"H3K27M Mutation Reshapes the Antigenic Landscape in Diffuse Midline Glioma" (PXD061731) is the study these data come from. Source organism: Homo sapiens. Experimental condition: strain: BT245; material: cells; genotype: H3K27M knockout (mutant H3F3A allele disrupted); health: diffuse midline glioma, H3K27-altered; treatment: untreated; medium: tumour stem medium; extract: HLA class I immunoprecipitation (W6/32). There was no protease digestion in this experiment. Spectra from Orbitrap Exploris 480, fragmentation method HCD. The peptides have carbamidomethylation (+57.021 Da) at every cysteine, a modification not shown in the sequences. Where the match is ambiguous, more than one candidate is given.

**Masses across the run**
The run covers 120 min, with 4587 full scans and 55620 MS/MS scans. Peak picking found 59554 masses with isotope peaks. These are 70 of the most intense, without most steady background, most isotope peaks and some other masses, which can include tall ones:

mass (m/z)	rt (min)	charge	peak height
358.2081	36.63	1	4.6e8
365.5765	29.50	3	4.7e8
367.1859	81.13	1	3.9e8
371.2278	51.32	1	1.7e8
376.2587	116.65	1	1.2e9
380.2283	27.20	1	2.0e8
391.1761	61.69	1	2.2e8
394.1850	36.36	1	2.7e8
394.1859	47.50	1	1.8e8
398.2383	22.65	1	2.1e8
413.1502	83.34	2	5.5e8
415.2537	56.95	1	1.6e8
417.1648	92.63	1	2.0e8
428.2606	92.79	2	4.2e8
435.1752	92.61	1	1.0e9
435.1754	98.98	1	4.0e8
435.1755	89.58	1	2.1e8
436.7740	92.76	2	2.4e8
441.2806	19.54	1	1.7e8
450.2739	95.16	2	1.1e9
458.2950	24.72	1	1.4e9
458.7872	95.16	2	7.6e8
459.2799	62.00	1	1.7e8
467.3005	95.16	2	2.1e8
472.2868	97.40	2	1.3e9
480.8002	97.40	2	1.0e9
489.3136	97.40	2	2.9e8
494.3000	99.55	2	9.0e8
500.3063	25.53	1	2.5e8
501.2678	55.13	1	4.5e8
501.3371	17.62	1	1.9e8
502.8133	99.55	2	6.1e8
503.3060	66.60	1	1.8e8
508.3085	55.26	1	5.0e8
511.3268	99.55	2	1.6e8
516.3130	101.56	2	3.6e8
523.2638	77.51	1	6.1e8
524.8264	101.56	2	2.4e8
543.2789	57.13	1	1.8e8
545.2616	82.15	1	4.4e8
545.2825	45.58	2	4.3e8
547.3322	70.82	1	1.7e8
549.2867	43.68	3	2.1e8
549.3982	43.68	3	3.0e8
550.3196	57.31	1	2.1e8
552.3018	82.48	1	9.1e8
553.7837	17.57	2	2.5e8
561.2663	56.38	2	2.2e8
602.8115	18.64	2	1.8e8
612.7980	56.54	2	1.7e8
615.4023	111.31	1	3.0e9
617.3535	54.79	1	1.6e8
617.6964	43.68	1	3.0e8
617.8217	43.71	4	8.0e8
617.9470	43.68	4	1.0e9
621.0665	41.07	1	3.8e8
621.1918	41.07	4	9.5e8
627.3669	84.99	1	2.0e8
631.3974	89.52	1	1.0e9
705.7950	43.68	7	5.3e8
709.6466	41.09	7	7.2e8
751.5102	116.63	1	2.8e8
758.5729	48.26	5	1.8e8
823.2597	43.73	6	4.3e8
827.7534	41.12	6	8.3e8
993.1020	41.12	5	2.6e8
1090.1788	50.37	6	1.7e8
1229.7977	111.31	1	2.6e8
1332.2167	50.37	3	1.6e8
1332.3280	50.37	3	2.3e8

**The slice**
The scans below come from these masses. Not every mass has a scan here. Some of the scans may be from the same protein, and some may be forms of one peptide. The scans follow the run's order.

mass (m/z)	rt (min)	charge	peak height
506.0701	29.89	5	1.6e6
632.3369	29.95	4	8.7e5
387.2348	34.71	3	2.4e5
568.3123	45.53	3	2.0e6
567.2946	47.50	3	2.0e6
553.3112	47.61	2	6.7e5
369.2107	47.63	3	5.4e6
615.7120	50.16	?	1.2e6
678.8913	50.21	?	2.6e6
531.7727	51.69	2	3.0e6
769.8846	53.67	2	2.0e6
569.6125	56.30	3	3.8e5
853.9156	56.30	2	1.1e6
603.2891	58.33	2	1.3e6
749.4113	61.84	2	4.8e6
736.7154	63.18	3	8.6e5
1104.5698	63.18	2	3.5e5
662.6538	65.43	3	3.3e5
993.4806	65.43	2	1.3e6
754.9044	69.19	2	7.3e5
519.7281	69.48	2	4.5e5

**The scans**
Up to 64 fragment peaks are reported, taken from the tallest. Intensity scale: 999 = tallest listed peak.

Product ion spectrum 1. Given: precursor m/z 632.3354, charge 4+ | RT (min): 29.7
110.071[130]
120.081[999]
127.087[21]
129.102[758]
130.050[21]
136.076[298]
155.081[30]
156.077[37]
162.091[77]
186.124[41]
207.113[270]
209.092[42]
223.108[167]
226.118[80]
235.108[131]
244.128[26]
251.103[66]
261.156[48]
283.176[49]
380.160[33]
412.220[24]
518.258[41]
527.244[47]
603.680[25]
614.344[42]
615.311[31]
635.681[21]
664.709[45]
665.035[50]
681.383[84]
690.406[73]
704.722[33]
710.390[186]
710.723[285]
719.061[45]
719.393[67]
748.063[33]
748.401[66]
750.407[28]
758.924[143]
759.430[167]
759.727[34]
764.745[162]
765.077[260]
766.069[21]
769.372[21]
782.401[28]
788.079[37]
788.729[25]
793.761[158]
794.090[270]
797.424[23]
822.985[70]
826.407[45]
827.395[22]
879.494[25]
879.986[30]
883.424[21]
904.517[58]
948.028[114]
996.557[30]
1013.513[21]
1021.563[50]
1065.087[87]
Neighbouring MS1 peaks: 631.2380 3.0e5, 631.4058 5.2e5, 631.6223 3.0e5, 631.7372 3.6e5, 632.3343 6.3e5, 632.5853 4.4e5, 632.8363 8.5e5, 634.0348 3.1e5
Fragment assignments: {"156.077": "y(1)", "690.406": "y(10)++", "822.985": "y(12)++", "904.517": "y(13)++", "948.028": "y(14)++", "1021.563": "y(15)++", "681.383": "y(15)+++", "1065.087": "y(16)++", "710.390": "y(16)+++", "764.745": "y(17)+++", "793.761": "y(18)+++", "235.108": "b(2)", "380.160": "b(3)-H2O", "207.113": "a(2)", "223.108": "internal SY-CO", "251.103": "internal SY", "110.071": "Imm-H", "120.081": "Imm-F", "136.076": "Imm-Y", "710.723": "y(16)+++ isotope", "765.077": "y(17)+++ isotope", "794.090": "y(18)+++ isotope"}
Suggested sequence: FSYSFSYKHLKHERLRKYH, firm
Protein: ATP synthase F(0) complex subunit f, mitochondrial (ATP5MF, P56134)

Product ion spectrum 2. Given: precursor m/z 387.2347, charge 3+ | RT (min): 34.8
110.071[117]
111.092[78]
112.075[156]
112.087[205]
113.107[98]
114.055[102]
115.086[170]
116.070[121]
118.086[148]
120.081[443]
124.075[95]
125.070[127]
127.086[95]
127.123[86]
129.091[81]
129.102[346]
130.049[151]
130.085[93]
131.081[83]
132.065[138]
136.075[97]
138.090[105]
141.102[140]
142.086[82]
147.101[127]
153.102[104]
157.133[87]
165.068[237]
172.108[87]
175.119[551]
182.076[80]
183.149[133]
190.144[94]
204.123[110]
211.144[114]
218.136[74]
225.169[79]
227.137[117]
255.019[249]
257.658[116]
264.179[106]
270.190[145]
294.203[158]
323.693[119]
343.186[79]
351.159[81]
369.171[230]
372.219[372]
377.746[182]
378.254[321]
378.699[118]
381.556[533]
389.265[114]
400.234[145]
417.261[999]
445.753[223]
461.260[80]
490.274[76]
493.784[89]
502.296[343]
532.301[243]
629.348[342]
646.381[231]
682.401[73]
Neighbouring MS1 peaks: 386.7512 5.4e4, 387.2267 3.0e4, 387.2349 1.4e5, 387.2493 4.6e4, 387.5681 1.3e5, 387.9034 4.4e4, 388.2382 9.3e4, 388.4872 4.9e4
Fragment assignments: {"175.119": "y(1)", "646.381": "y(5)", "323.693": "y(5)++", "372.219": "y(6)++", "445.753": "y(7)++", "502.296": "y(8)++", "270.190": "b(2)", "417.261": "b(3)", "257.658": "b(4)++", "682.401": "b(6)", "461.260": "y(3)-NH3", "532.301": "y(4)-NH3", "629.348": "y(5)-NH3", "493.784": "y(8)-NH3++", "127.086": "b(2)-NH3++", "400.234": "b(3)-NH3", "389.265": "a(3)", "381.556": "precursor-NH3+++", "112.087": "Imm-R-NH3", "120.081": "Imm-F"}
Suggested sequence: RLFPPAFRR, firm
Protein: Membralin (TMEM259, Q4ZIN3)

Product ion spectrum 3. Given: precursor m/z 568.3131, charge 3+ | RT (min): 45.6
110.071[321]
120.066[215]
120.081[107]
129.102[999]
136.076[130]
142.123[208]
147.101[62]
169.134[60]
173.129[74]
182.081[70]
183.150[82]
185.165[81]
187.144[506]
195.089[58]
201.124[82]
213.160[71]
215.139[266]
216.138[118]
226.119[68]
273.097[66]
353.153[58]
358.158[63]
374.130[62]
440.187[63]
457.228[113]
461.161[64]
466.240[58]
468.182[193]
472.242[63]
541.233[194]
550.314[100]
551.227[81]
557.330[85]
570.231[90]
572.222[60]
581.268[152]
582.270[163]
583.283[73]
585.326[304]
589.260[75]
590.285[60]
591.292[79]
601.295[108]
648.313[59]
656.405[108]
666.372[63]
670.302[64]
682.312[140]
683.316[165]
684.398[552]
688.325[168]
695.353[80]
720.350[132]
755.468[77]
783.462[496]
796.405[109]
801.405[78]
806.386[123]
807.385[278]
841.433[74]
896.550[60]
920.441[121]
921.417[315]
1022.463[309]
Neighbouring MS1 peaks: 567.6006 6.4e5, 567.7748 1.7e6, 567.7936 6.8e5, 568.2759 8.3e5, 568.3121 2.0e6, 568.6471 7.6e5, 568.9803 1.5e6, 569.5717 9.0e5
Fragment assignments: {"120.066": "y(1)", "720.350": "y(7)", "807.385": "y(8)", "472.242": "b(4)", "585.326": "b(5)", "684.398": "b(6)", "783.462": "b(7)", "896.550": "b(8)", "201.124": "y(2)-H2O", "557.330": "a(5)", "755.468": "a(7)", "374.130": "internal SGDN", "457.228": "internal VDEI"}
Suggested sequence: KVDEIVVLSGDNSKVT, good
Protein: Flotillin-2 (FLOT2, Q14254)

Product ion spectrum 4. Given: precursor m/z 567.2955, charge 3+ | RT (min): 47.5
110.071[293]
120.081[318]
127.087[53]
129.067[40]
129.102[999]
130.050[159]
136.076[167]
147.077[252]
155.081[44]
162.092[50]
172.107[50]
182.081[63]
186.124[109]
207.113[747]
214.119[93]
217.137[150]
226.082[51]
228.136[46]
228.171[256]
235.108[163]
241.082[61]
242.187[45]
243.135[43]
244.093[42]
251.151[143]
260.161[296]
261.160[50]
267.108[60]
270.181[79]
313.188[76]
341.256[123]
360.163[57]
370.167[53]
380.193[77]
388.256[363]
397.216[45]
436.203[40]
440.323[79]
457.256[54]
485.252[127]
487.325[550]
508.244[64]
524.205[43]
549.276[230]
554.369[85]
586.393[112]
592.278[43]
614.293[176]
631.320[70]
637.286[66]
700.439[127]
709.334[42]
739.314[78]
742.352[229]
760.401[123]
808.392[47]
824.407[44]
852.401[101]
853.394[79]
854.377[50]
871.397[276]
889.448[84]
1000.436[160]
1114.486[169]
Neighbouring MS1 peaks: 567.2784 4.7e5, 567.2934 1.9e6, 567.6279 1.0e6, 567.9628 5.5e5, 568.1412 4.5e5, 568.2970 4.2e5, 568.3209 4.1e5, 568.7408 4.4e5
Fragment assignments: {"147.077": "y(1)", "260.161": "y(2)", "388.256": "y(3)", "487.325": "y(4)", "586.393": "y(5)", "700.439": "y(6)", "235.108": "b(2)", "485.252": "b(4)", "614.293": "b(5)", "742.352": "b(6)", "871.397": "b(7)", "436.203": "b(7)++", "1000.436": "b(8)", "1114.486": "b(9)", "129.067": "y(1)-H2O", "130.050": "y(1)-NH3", "243.135": "y(2)-NH3", "854.377": "b(7)-NH3", "207.113": "a(2)", "457.256": "a(4)", "186.124": "internal NV-CO", "214.119": "internal NV", "226.082": "internal EN-H2O", "228.171": "internal VK", "242.187": "internal KI", "244.093": "internal EN", "251.151": "internal LH", "261.160": "internal FL", "267.108": "internal HE", "313.188": "internal NVV", "341.256": "internal VKI", "380.193": "internal LHE", "440.323": "internal VVKI", "110.071": "Imm-H", "120.081": "Imm-F"}
Suggested sequence: SFLHEQEENVVKIQ, firm
Protein: Ras GTPase-activating-like protein IQGAP2 (IQGAP2, Q13576)

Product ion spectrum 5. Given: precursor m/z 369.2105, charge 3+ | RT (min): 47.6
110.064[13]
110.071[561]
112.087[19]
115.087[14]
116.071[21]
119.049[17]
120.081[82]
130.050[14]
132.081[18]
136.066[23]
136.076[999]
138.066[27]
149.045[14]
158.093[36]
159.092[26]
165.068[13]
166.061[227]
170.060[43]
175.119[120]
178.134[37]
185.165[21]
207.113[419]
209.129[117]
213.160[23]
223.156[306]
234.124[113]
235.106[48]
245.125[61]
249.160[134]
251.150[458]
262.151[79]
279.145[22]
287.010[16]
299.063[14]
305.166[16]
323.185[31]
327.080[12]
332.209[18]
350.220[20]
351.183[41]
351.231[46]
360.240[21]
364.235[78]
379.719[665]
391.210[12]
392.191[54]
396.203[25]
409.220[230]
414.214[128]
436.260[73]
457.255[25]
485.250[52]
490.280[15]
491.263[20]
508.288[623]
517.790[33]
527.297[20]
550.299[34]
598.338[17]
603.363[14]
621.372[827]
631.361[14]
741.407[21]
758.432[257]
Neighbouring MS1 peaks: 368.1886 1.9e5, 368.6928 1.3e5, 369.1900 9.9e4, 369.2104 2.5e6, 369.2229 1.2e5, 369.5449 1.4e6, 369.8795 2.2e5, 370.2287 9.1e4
Fragment assignments: {"175.119": "y(1)", "262.151": "y(2)", "409.220": "y(3)", "508.288": "y(4)", "621.372": "y(5)", "758.432": "y(6)", "379.719": "y(6)++", "436.260": "y(7)++", "517.790": "y(8)++", "235.106": "b(2)", "485.250": "b(4)", "598.338": "b(5)", "158.093": "y(1)-NH3", "245.125": "y(2)-NH3", "391.210": "y(3)-H2O", "392.191": "y(3)-NH3", "490.280": "y(4)-H2O", "491.263": "y(4)-NH3", "603.363": "y(5)-H2O", "741.407": "y(6)-NH3", "234.124": "b(4)-H2O++", "457.255": "b(8)-H2O++", "207.113": "a(2)", "185.165": "internal IV-CO", "213.160": "internal IV", "223.156": "internal IH-CO", "251.150": "internal IH", "350.220": "internal HIV", "364.235": "internal IHI", "414.214": "internal YIH", "527.297": "internal YIHI", "110.071": "Imm-H", "112.087": "Imm-R-NH3", "120.081": "Imm-F", "136.076": "Imm-Y"}
Suggested sequence: AYIHIVFSR, firm
Protein: Membralin (TMEM259, Q4ZIN3)

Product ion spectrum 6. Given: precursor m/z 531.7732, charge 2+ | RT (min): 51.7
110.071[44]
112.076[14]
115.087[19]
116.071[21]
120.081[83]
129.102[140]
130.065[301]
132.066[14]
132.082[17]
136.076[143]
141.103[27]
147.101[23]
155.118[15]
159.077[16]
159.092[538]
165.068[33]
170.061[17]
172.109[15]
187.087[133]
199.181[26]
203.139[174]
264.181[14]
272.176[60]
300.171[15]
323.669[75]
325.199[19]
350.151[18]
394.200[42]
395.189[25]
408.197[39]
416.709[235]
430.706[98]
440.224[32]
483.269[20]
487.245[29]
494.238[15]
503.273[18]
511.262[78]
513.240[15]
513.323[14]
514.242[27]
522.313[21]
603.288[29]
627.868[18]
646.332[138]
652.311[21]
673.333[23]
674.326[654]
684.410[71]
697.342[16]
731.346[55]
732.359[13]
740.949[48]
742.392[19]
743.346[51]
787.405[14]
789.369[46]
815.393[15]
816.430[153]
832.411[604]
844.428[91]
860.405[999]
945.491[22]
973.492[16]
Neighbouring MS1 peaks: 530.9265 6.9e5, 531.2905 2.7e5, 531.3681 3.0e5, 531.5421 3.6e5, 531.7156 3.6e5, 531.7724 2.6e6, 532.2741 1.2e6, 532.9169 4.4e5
Fragment assignments: {"203.139": "y(2)", "325.199": "b(3)", "440.224": "b(4)", "511.262": "b(5)", "674.326": "b(6)", "860.405": "b(7)", "430.706": "b(7)++", "973.492": "b(8)", "487.245": "b(8)++", "494.238": "b(5)-NH3", "141.103": "a(2)", "483.269": "a(5)", "646.332": "a(6)", "832.411": "a(7)", "945.491": "a(8)", "272.176": "internal WI-CO", "300.171": "internal WI", "350.151": "internal YW", "603.288": "internal PRDAY", "789.369": "internal PRDAYW", "136.076": "Imm-Y", "159.092": "Imm-W"}
Suggested sequence: APRDAYWIA, firm
Protein: Translation initiation factor eIF2 assembly protein (CDC123, O75794)

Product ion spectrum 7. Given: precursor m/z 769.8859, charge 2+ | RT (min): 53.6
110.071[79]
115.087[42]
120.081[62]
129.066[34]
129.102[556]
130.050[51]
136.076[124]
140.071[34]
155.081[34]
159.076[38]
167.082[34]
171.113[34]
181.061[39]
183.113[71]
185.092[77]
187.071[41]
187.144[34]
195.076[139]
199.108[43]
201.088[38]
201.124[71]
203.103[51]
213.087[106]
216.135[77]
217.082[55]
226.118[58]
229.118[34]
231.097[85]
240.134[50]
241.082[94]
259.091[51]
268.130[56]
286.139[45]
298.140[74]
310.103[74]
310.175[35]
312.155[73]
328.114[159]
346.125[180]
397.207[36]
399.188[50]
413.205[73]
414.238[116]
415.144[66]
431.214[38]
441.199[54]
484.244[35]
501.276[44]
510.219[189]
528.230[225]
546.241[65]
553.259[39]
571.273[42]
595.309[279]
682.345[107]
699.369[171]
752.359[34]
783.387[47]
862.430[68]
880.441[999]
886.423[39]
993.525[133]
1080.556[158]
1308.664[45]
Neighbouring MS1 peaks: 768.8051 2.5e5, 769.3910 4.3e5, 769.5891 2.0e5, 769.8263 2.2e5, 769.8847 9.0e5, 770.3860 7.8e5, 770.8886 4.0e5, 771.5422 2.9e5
Fragment assignments: {"310.175": "y(2)", "397.207": "y(3)", "595.309": "y(5)", "682.345": "y(6)", "783.387": "y(7)", "880.441": "y(8)", "993.525": "y(9)", "1080.556": "y(10)", "1308.664": "y(12)", "231.097": "b(2)", "346.125": "b(3)", "546.241": "b(5)", "862.430": "y(8)-H2O", "213.087": "b(2)-H2O", "328.114": "b(3)-H2O", "441.199": "b(4)-H2O", "528.230": "b(5)-H2O", "203.103": "a(2)", "167.082": "internal SP-H2O", "171.113": "internal PT-CO", "183.113": "internal LS-H2O", "185.092": "internal SP", "199.108": "internal PT", "201.124": "internal LS", "216.135": "internal SK", "217.082": "internal TD", "229.118": "internal DL", "268.130": "internal PTS-H2O", "286.139": "internal PTS", "571.273": "internal PTSPTS", "136.076": "Imm-Y"}
Suggested sequence: ETDLSIPTSPTSKY, firm
Protein: PCNA-interacting partner (PARPBP, Q9NWS1)

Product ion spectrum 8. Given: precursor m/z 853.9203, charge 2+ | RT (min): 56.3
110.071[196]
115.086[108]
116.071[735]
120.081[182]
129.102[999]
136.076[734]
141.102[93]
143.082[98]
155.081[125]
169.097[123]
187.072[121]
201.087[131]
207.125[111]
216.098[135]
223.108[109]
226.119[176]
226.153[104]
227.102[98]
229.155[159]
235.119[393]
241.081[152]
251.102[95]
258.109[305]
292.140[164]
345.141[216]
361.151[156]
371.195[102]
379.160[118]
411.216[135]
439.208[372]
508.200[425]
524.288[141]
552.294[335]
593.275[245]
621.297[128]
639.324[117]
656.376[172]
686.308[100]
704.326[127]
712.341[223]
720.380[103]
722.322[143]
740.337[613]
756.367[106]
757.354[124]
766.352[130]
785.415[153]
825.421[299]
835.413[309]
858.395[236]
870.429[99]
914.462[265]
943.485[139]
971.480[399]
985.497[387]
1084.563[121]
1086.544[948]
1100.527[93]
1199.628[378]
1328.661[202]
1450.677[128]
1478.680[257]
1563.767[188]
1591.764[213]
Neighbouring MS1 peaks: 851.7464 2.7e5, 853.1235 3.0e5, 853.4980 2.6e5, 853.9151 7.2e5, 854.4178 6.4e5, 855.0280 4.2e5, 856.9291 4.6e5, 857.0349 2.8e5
Fragment assignments: {"116.071": "y(1)", "229.155": "y(2)", "656.376": "y(6)", "785.415": "y(7)", "914.462": "y(8)", "985.497": "y(9)", "1086.544": "y(10)", "1199.628": "y(11)", "1328.661": "y(12)", "251.102": "b(2)", "379.160": "b(3)", "508.200": "b(4)", "621.297": "b(5)", "704.326": "b(12)++", "1478.680": "b(13)", "1591.764": "b(14)", "361.151": "b(3)-H2O", "223.108": "a(2)", "1450.677": "a(13)", "1563.767": "a(14)", "201.087": "internal AE", "216.098": "internal SQ", "258.109": "internal QE", "345.141": "internal SQE", "371.195": "internal QEI", "136.076": "Imm-Y"}
Suggested sequence: YSQEITAEEAREALP, firm
Protein: Vacuolar-sorting protein SNF8 (SNF8, Q96H20)

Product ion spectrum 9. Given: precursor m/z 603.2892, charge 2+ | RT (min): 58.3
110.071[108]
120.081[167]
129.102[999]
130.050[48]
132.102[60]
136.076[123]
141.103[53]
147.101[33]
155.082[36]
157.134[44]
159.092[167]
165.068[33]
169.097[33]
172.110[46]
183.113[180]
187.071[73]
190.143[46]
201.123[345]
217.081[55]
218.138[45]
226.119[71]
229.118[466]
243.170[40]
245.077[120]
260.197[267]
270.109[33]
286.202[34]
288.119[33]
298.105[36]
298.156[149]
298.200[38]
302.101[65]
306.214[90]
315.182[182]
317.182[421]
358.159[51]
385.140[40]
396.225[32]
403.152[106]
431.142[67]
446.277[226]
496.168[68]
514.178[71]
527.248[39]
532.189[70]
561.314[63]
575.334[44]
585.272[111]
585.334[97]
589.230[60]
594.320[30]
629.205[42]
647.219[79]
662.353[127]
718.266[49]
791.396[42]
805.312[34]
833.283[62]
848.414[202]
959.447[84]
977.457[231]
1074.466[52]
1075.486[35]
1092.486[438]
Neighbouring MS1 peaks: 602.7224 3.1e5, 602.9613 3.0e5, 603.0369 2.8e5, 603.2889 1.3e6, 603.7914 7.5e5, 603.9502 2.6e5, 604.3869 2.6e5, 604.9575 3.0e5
Fragment assignments: {"132.102": "y(1)", "260.197": "y(2)", "446.277": "y(3)", "662.353": "y(5)", "791.396": "y(6)", "848.414": "y(7)", "977.457": "y(8)", "1092.486": "y(9)", "229.118": "b(2)", "358.159": "b(3)", "1074.466": "b(9)", "243.170": "y(2)-NH3", "959.447": "y(8)-H2O", "201.123": "a(2)", "270.109": "internal GET-H2O", "288.119": "internal GET", "302.101": "internal DEG", "431.142": "internal DEGE", "159.092": "Imm-W"}
Suggested sequence: IDEGETDWKL, firm
Protein: Inorganic pyrophosphatase 2, mitochondrial (PPA2, Q9H2U2)

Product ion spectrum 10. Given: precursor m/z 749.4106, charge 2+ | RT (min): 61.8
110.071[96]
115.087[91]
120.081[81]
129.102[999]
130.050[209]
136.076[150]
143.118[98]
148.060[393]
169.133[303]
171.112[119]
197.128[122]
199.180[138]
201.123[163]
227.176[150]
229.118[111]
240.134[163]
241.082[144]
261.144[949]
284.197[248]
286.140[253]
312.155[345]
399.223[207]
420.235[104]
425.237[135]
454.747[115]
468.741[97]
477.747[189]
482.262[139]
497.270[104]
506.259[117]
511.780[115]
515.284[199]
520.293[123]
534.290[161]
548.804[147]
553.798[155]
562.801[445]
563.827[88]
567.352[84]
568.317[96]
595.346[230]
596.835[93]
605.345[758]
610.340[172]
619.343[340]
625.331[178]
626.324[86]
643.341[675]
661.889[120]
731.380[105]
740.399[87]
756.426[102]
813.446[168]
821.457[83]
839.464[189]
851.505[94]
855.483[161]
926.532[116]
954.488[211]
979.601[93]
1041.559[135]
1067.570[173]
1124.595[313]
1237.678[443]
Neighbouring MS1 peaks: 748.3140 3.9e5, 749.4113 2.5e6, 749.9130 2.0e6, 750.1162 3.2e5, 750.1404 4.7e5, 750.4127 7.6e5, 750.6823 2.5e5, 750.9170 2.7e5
Fragment assignments: {"148.060": "y(1)", "261.144": "y(2)", "855.483": "y(8)", "130.050": "b(1)", "515.284": "b(4)", "643.341": "b(5)", "740.399": "b(6)", "839.464": "b(7)", "420.235": "b(7)++", "954.488": "b(8)", "477.747": "b(8)++", "1067.570": "b(9)", "534.290": "b(9)++", "1124.595": "b(10)", "562.801": "b(10)++", "1237.678": "b(11)", "619.343": "b(11)++", "241.082": "b(2)-H2O", "497.270": "b(4)-H2O", "625.331": "b(5)-H2O", "821.457": "b(7)-H2O", "468.741": "b(8)-H2O++", "553.798": "b(10)-H2O++", "610.340": "b(11)-H2O++", "143.118": "internal LG-CO", "169.133": "internal PV-CO", "171.112": "internal LG", "197.128": "internal PV", "199.180": "internal LL-CO", "201.123": "internal DL-CO", "227.176": "internal LL", "229.118": "internal DL", "284.197": "internal LGL", "286.140": "internal DLG", "312.155": "internal PVD", "399.223": "internal DLGL", "425.237": "internal PVDL", "482.262": "internal PVDLG", "595.346": "internal PVDLGL"}
Suggested sequence: [Acetyl]-SEKKQPVDLGLLE, firm
Protein: 26S proteasome complex subunit SEM1 (SEM1, P60896)

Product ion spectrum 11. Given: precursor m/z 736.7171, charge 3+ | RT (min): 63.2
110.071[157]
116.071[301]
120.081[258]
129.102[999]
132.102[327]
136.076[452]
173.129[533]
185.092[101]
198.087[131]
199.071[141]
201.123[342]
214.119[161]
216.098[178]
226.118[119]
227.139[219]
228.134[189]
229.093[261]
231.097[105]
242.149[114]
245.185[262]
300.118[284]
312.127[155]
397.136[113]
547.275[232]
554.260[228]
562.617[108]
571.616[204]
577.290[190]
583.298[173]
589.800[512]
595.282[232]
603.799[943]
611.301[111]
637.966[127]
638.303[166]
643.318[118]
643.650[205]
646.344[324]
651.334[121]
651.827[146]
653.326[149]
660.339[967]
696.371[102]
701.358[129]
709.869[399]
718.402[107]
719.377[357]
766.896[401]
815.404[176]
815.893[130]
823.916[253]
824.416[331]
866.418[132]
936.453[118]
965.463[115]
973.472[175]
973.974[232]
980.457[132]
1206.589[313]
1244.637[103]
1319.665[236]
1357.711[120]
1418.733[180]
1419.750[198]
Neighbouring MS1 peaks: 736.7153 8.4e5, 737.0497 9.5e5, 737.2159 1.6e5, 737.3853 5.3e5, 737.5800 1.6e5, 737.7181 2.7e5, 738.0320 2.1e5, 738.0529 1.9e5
Fragment assignments: {"132.102": "y(1)", "245.185": "y(2)", "227.139": "b(2)", "936.453": "b(8)", "554.260": "b(11)++", "1206.589": "b(12)", "603.799": "b(12)++", "1319.665": "b(13)", "660.339": "b(13)++", "1418.733": "b(14)", "709.869": "b(14)++", "766.896": "b(15)++", "823.916": "b(16)++", "595.282": "b(12)-NH3++", "651.334": "b(13)-H2O++", "651.827": "b(13)-NH3++", "701.358": "b(14)-NH3++", "815.404": "b(16)-NH3++", "973.472": "b(19)-H2O++", "973.974": "b(19)-NH3++", "214.119": "internal GGV", "110.071": "Imm-H", "824.416": "b(16)++ isotope"}
Suggested sequence: [Acetyl]-ALNKNHSEGGGVIVNNTESIL, firm
Protein: WW domain-binding protein 2 (WBP2, Q969T9)

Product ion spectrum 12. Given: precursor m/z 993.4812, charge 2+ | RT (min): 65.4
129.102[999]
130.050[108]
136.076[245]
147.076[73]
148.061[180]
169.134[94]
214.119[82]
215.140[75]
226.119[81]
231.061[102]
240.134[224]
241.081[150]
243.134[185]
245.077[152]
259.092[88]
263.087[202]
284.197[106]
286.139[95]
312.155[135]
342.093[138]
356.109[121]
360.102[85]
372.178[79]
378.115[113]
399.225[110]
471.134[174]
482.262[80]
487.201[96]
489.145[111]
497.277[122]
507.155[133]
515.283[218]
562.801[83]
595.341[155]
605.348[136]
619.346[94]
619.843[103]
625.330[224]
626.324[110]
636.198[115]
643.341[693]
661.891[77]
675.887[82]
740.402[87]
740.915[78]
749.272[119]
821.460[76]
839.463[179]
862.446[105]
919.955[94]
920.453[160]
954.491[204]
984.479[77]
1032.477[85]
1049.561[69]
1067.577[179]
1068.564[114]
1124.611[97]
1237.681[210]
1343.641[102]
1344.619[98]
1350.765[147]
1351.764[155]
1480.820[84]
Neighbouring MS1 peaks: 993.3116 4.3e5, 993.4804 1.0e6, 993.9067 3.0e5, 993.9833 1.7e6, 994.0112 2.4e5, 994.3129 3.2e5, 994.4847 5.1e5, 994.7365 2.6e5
Relative to scan 10, this peptide measures about 488.14 Da heavier. The peaks in common include that scan's b(6), b(7), b(8), b(9), b(10)++, b(11), b(11)++ and y(1).
Fragment assignments: {"148.061": "y(1)", "263.087": "y(2)", "378.115": "y(3)", "507.155": "y(4)", "636.198": "y(5)", "1032.477": "y(9)", "130.050": "b(1)", "259.092": "b(2)", "515.283": "b(4)", "643.341": "b(5)", "740.402": "b(6)", "839.463": "b(7)", "954.491": "b(8)", "1067.577": "b(9)", "562.801": "b(10)++", "1237.681": "b(11)", "619.346": "b(11)++", "1350.765": "b(12)", "675.887": "b(12)++", "862.446": "b(15)++", "919.955": "b(16)++", "245.077": "y(2)-H2O", "360.102": "y(3)-H2O", "489.145": "y(4)-H2O", "920.453": "y(16)-NH3++", "241.081": "b(2)-H2O", "497.277": "b(4)-H2O", "625.330": "b(5)-H2O", "821.460": "b(7)-H2O", "1049.561": "b(9)-H2O", "984.479": "precursor-H2O++", "215.140": "internal LE-CO", "226.119": "internal QP", "231.061": "internal DD", "243.134": "internal LE", "284.197": "internal LGL", "286.139": "internal DLG", "312.155": "internal PVD", "372.178": "internal LEE", "399.225": "internal DLGL", "482.262": "internal PVDLG", "487.201": "internal LEED", "595.341": "internal PVDLGL", "619.843": "b(11)++ isotope", "1351.764": "b(12) isotope"}
Suggested sequence: [Acetyl]-SEKKQPVDLGLLEEDDE, firm
Protein: 26S proteasome complex subunit SEM1 (SEM1, P60896)

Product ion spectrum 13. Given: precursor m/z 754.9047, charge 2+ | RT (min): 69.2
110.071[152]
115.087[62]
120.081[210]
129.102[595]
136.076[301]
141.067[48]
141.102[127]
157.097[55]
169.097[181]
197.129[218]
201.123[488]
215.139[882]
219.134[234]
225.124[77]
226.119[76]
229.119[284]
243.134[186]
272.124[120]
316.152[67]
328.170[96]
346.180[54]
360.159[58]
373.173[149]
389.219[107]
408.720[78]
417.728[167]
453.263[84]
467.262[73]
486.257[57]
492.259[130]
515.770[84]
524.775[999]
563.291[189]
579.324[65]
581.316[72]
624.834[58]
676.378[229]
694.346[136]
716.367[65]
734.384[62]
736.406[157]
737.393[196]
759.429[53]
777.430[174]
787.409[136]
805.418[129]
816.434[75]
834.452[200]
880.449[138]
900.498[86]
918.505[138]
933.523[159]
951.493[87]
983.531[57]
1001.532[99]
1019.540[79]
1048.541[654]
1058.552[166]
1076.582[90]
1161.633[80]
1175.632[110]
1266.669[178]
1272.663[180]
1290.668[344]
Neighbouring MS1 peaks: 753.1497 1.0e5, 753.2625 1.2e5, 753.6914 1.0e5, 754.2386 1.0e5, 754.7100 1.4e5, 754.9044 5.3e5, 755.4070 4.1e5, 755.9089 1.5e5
Fragment assignments: {"219.134": "y(2)", "1266.669": "y(13)", "243.134": "b(2)", "734.384": "b(7)", "805.418": "b(8)", "918.505": "b(9)", "1076.582": "b(11)", "1175.632": "b(12)", "1290.668": "b(13)", "201.123": "y(2)-H2O", "316.152": "y(3)-H2O", "624.834": "y(13)-H2O++", "225.124": "b(2)-H2O", "716.367": "b(7)-H2O", "787.409": "b(8)-H2O", "900.498": "b(9)-H2O", "1272.663": "b(13)-H2O", "215.139": "a(2)", "777.430": "a(8)", "272.124": "internal GVD", "373.173": "internal TGVD", "492.259": "internal PASVH", "563.291": "internal PASVHA", "110.071": "Imm-H"}
Suggested sequence: ELPASVHALTGVDLS, firm
Protein: Flotillin-2 (FLOT2, Q14254)

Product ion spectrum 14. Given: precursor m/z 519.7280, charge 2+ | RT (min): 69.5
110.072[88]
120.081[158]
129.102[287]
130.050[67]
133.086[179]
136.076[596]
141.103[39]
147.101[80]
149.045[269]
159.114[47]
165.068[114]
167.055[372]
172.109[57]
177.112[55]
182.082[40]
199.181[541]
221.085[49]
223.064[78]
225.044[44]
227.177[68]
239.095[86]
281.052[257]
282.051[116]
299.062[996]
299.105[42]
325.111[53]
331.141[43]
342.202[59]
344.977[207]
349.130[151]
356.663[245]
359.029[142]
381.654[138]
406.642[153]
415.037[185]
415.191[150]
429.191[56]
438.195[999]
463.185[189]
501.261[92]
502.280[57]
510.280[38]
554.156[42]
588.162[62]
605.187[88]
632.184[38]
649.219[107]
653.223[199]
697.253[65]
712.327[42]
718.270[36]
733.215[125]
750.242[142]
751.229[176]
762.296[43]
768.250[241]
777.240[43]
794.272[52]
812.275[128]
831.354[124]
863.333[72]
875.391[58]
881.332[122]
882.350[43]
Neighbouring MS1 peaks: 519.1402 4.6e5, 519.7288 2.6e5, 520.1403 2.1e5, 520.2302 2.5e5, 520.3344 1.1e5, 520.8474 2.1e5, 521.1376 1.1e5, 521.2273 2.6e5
Fragment assignments: none
Suggested sequence: not identified

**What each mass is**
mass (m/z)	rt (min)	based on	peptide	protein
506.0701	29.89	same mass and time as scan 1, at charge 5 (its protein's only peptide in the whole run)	FSYSFSYKHLKHERLRKYH	ATP5MF (rests on one peptide)
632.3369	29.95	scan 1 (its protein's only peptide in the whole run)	FSYSFSYKHLKHERLRKYH	ATP5MF (rests on one peptide)
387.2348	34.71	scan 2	RLFPPAFRR	TMEM259
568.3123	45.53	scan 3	KVDEIVVLSGDNSKVT	FLOT2
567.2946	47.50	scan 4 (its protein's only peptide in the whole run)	SFLHEQEENVVKIQ	IQGAP2 (rests on one peptide)
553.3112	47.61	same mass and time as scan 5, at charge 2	AYIHIVFSR	TMEM259
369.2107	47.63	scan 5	AYIHIVFSR	TMEM259
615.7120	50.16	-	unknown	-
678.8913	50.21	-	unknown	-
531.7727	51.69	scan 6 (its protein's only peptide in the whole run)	APRDAYWIA	CDC123 (rests on one peptide)
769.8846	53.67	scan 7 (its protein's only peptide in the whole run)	ETDLSIPTSPTSKY	PARPBP (rests on one peptide)
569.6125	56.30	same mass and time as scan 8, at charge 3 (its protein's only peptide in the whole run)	YSQEITAEEAREALP	SNF8 (rests on one peptide)
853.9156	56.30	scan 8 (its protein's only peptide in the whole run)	YSQEITAEEAREALP	SNF8 (rests on one peptide)
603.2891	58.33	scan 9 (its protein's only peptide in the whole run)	IDEGETDWKL	PPA2 (rests on one peptide)
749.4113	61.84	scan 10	[Acetyl]-SEKKQPVDLGLLE	SEM1
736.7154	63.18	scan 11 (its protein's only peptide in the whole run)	[Acetyl]-ALNKNHSEGGGVIVNNTESIL	WBP2 (rests on one peptide)
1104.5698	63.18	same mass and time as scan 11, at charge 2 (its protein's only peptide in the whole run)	[Acetyl]-ALNKNHSEGGGVIVNNTESIL	WBP2 (rests on one peptide)
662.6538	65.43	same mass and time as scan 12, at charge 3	[Acetyl]-SEKKQPVDLGLLEEDDE	SEM1
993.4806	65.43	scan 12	[Acetyl]-SEKKQPVDLGLLEEDDE	SEM1
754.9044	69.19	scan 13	ELPASVHALTGVDLS	FLOT2
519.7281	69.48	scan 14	unknown	-

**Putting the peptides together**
- Scans 2 and 5: 2 peptides of Membralin (TMEM259, Q4ZIN3). These scans cover residues 58-66 and 84-92 of its 620 residues.
- Scans 3 and 13: 2 peptides of Flotillin-2 (FLOT2, Q14254). These scans cover residues 377-392 and 401-415 of its 428 residues.
- Scans 10 and 12: 2 peptides of 26S proteasome complex subunit SEM1 (SEM1, P60896). These scans cover residues 2-18 of its 70 residues.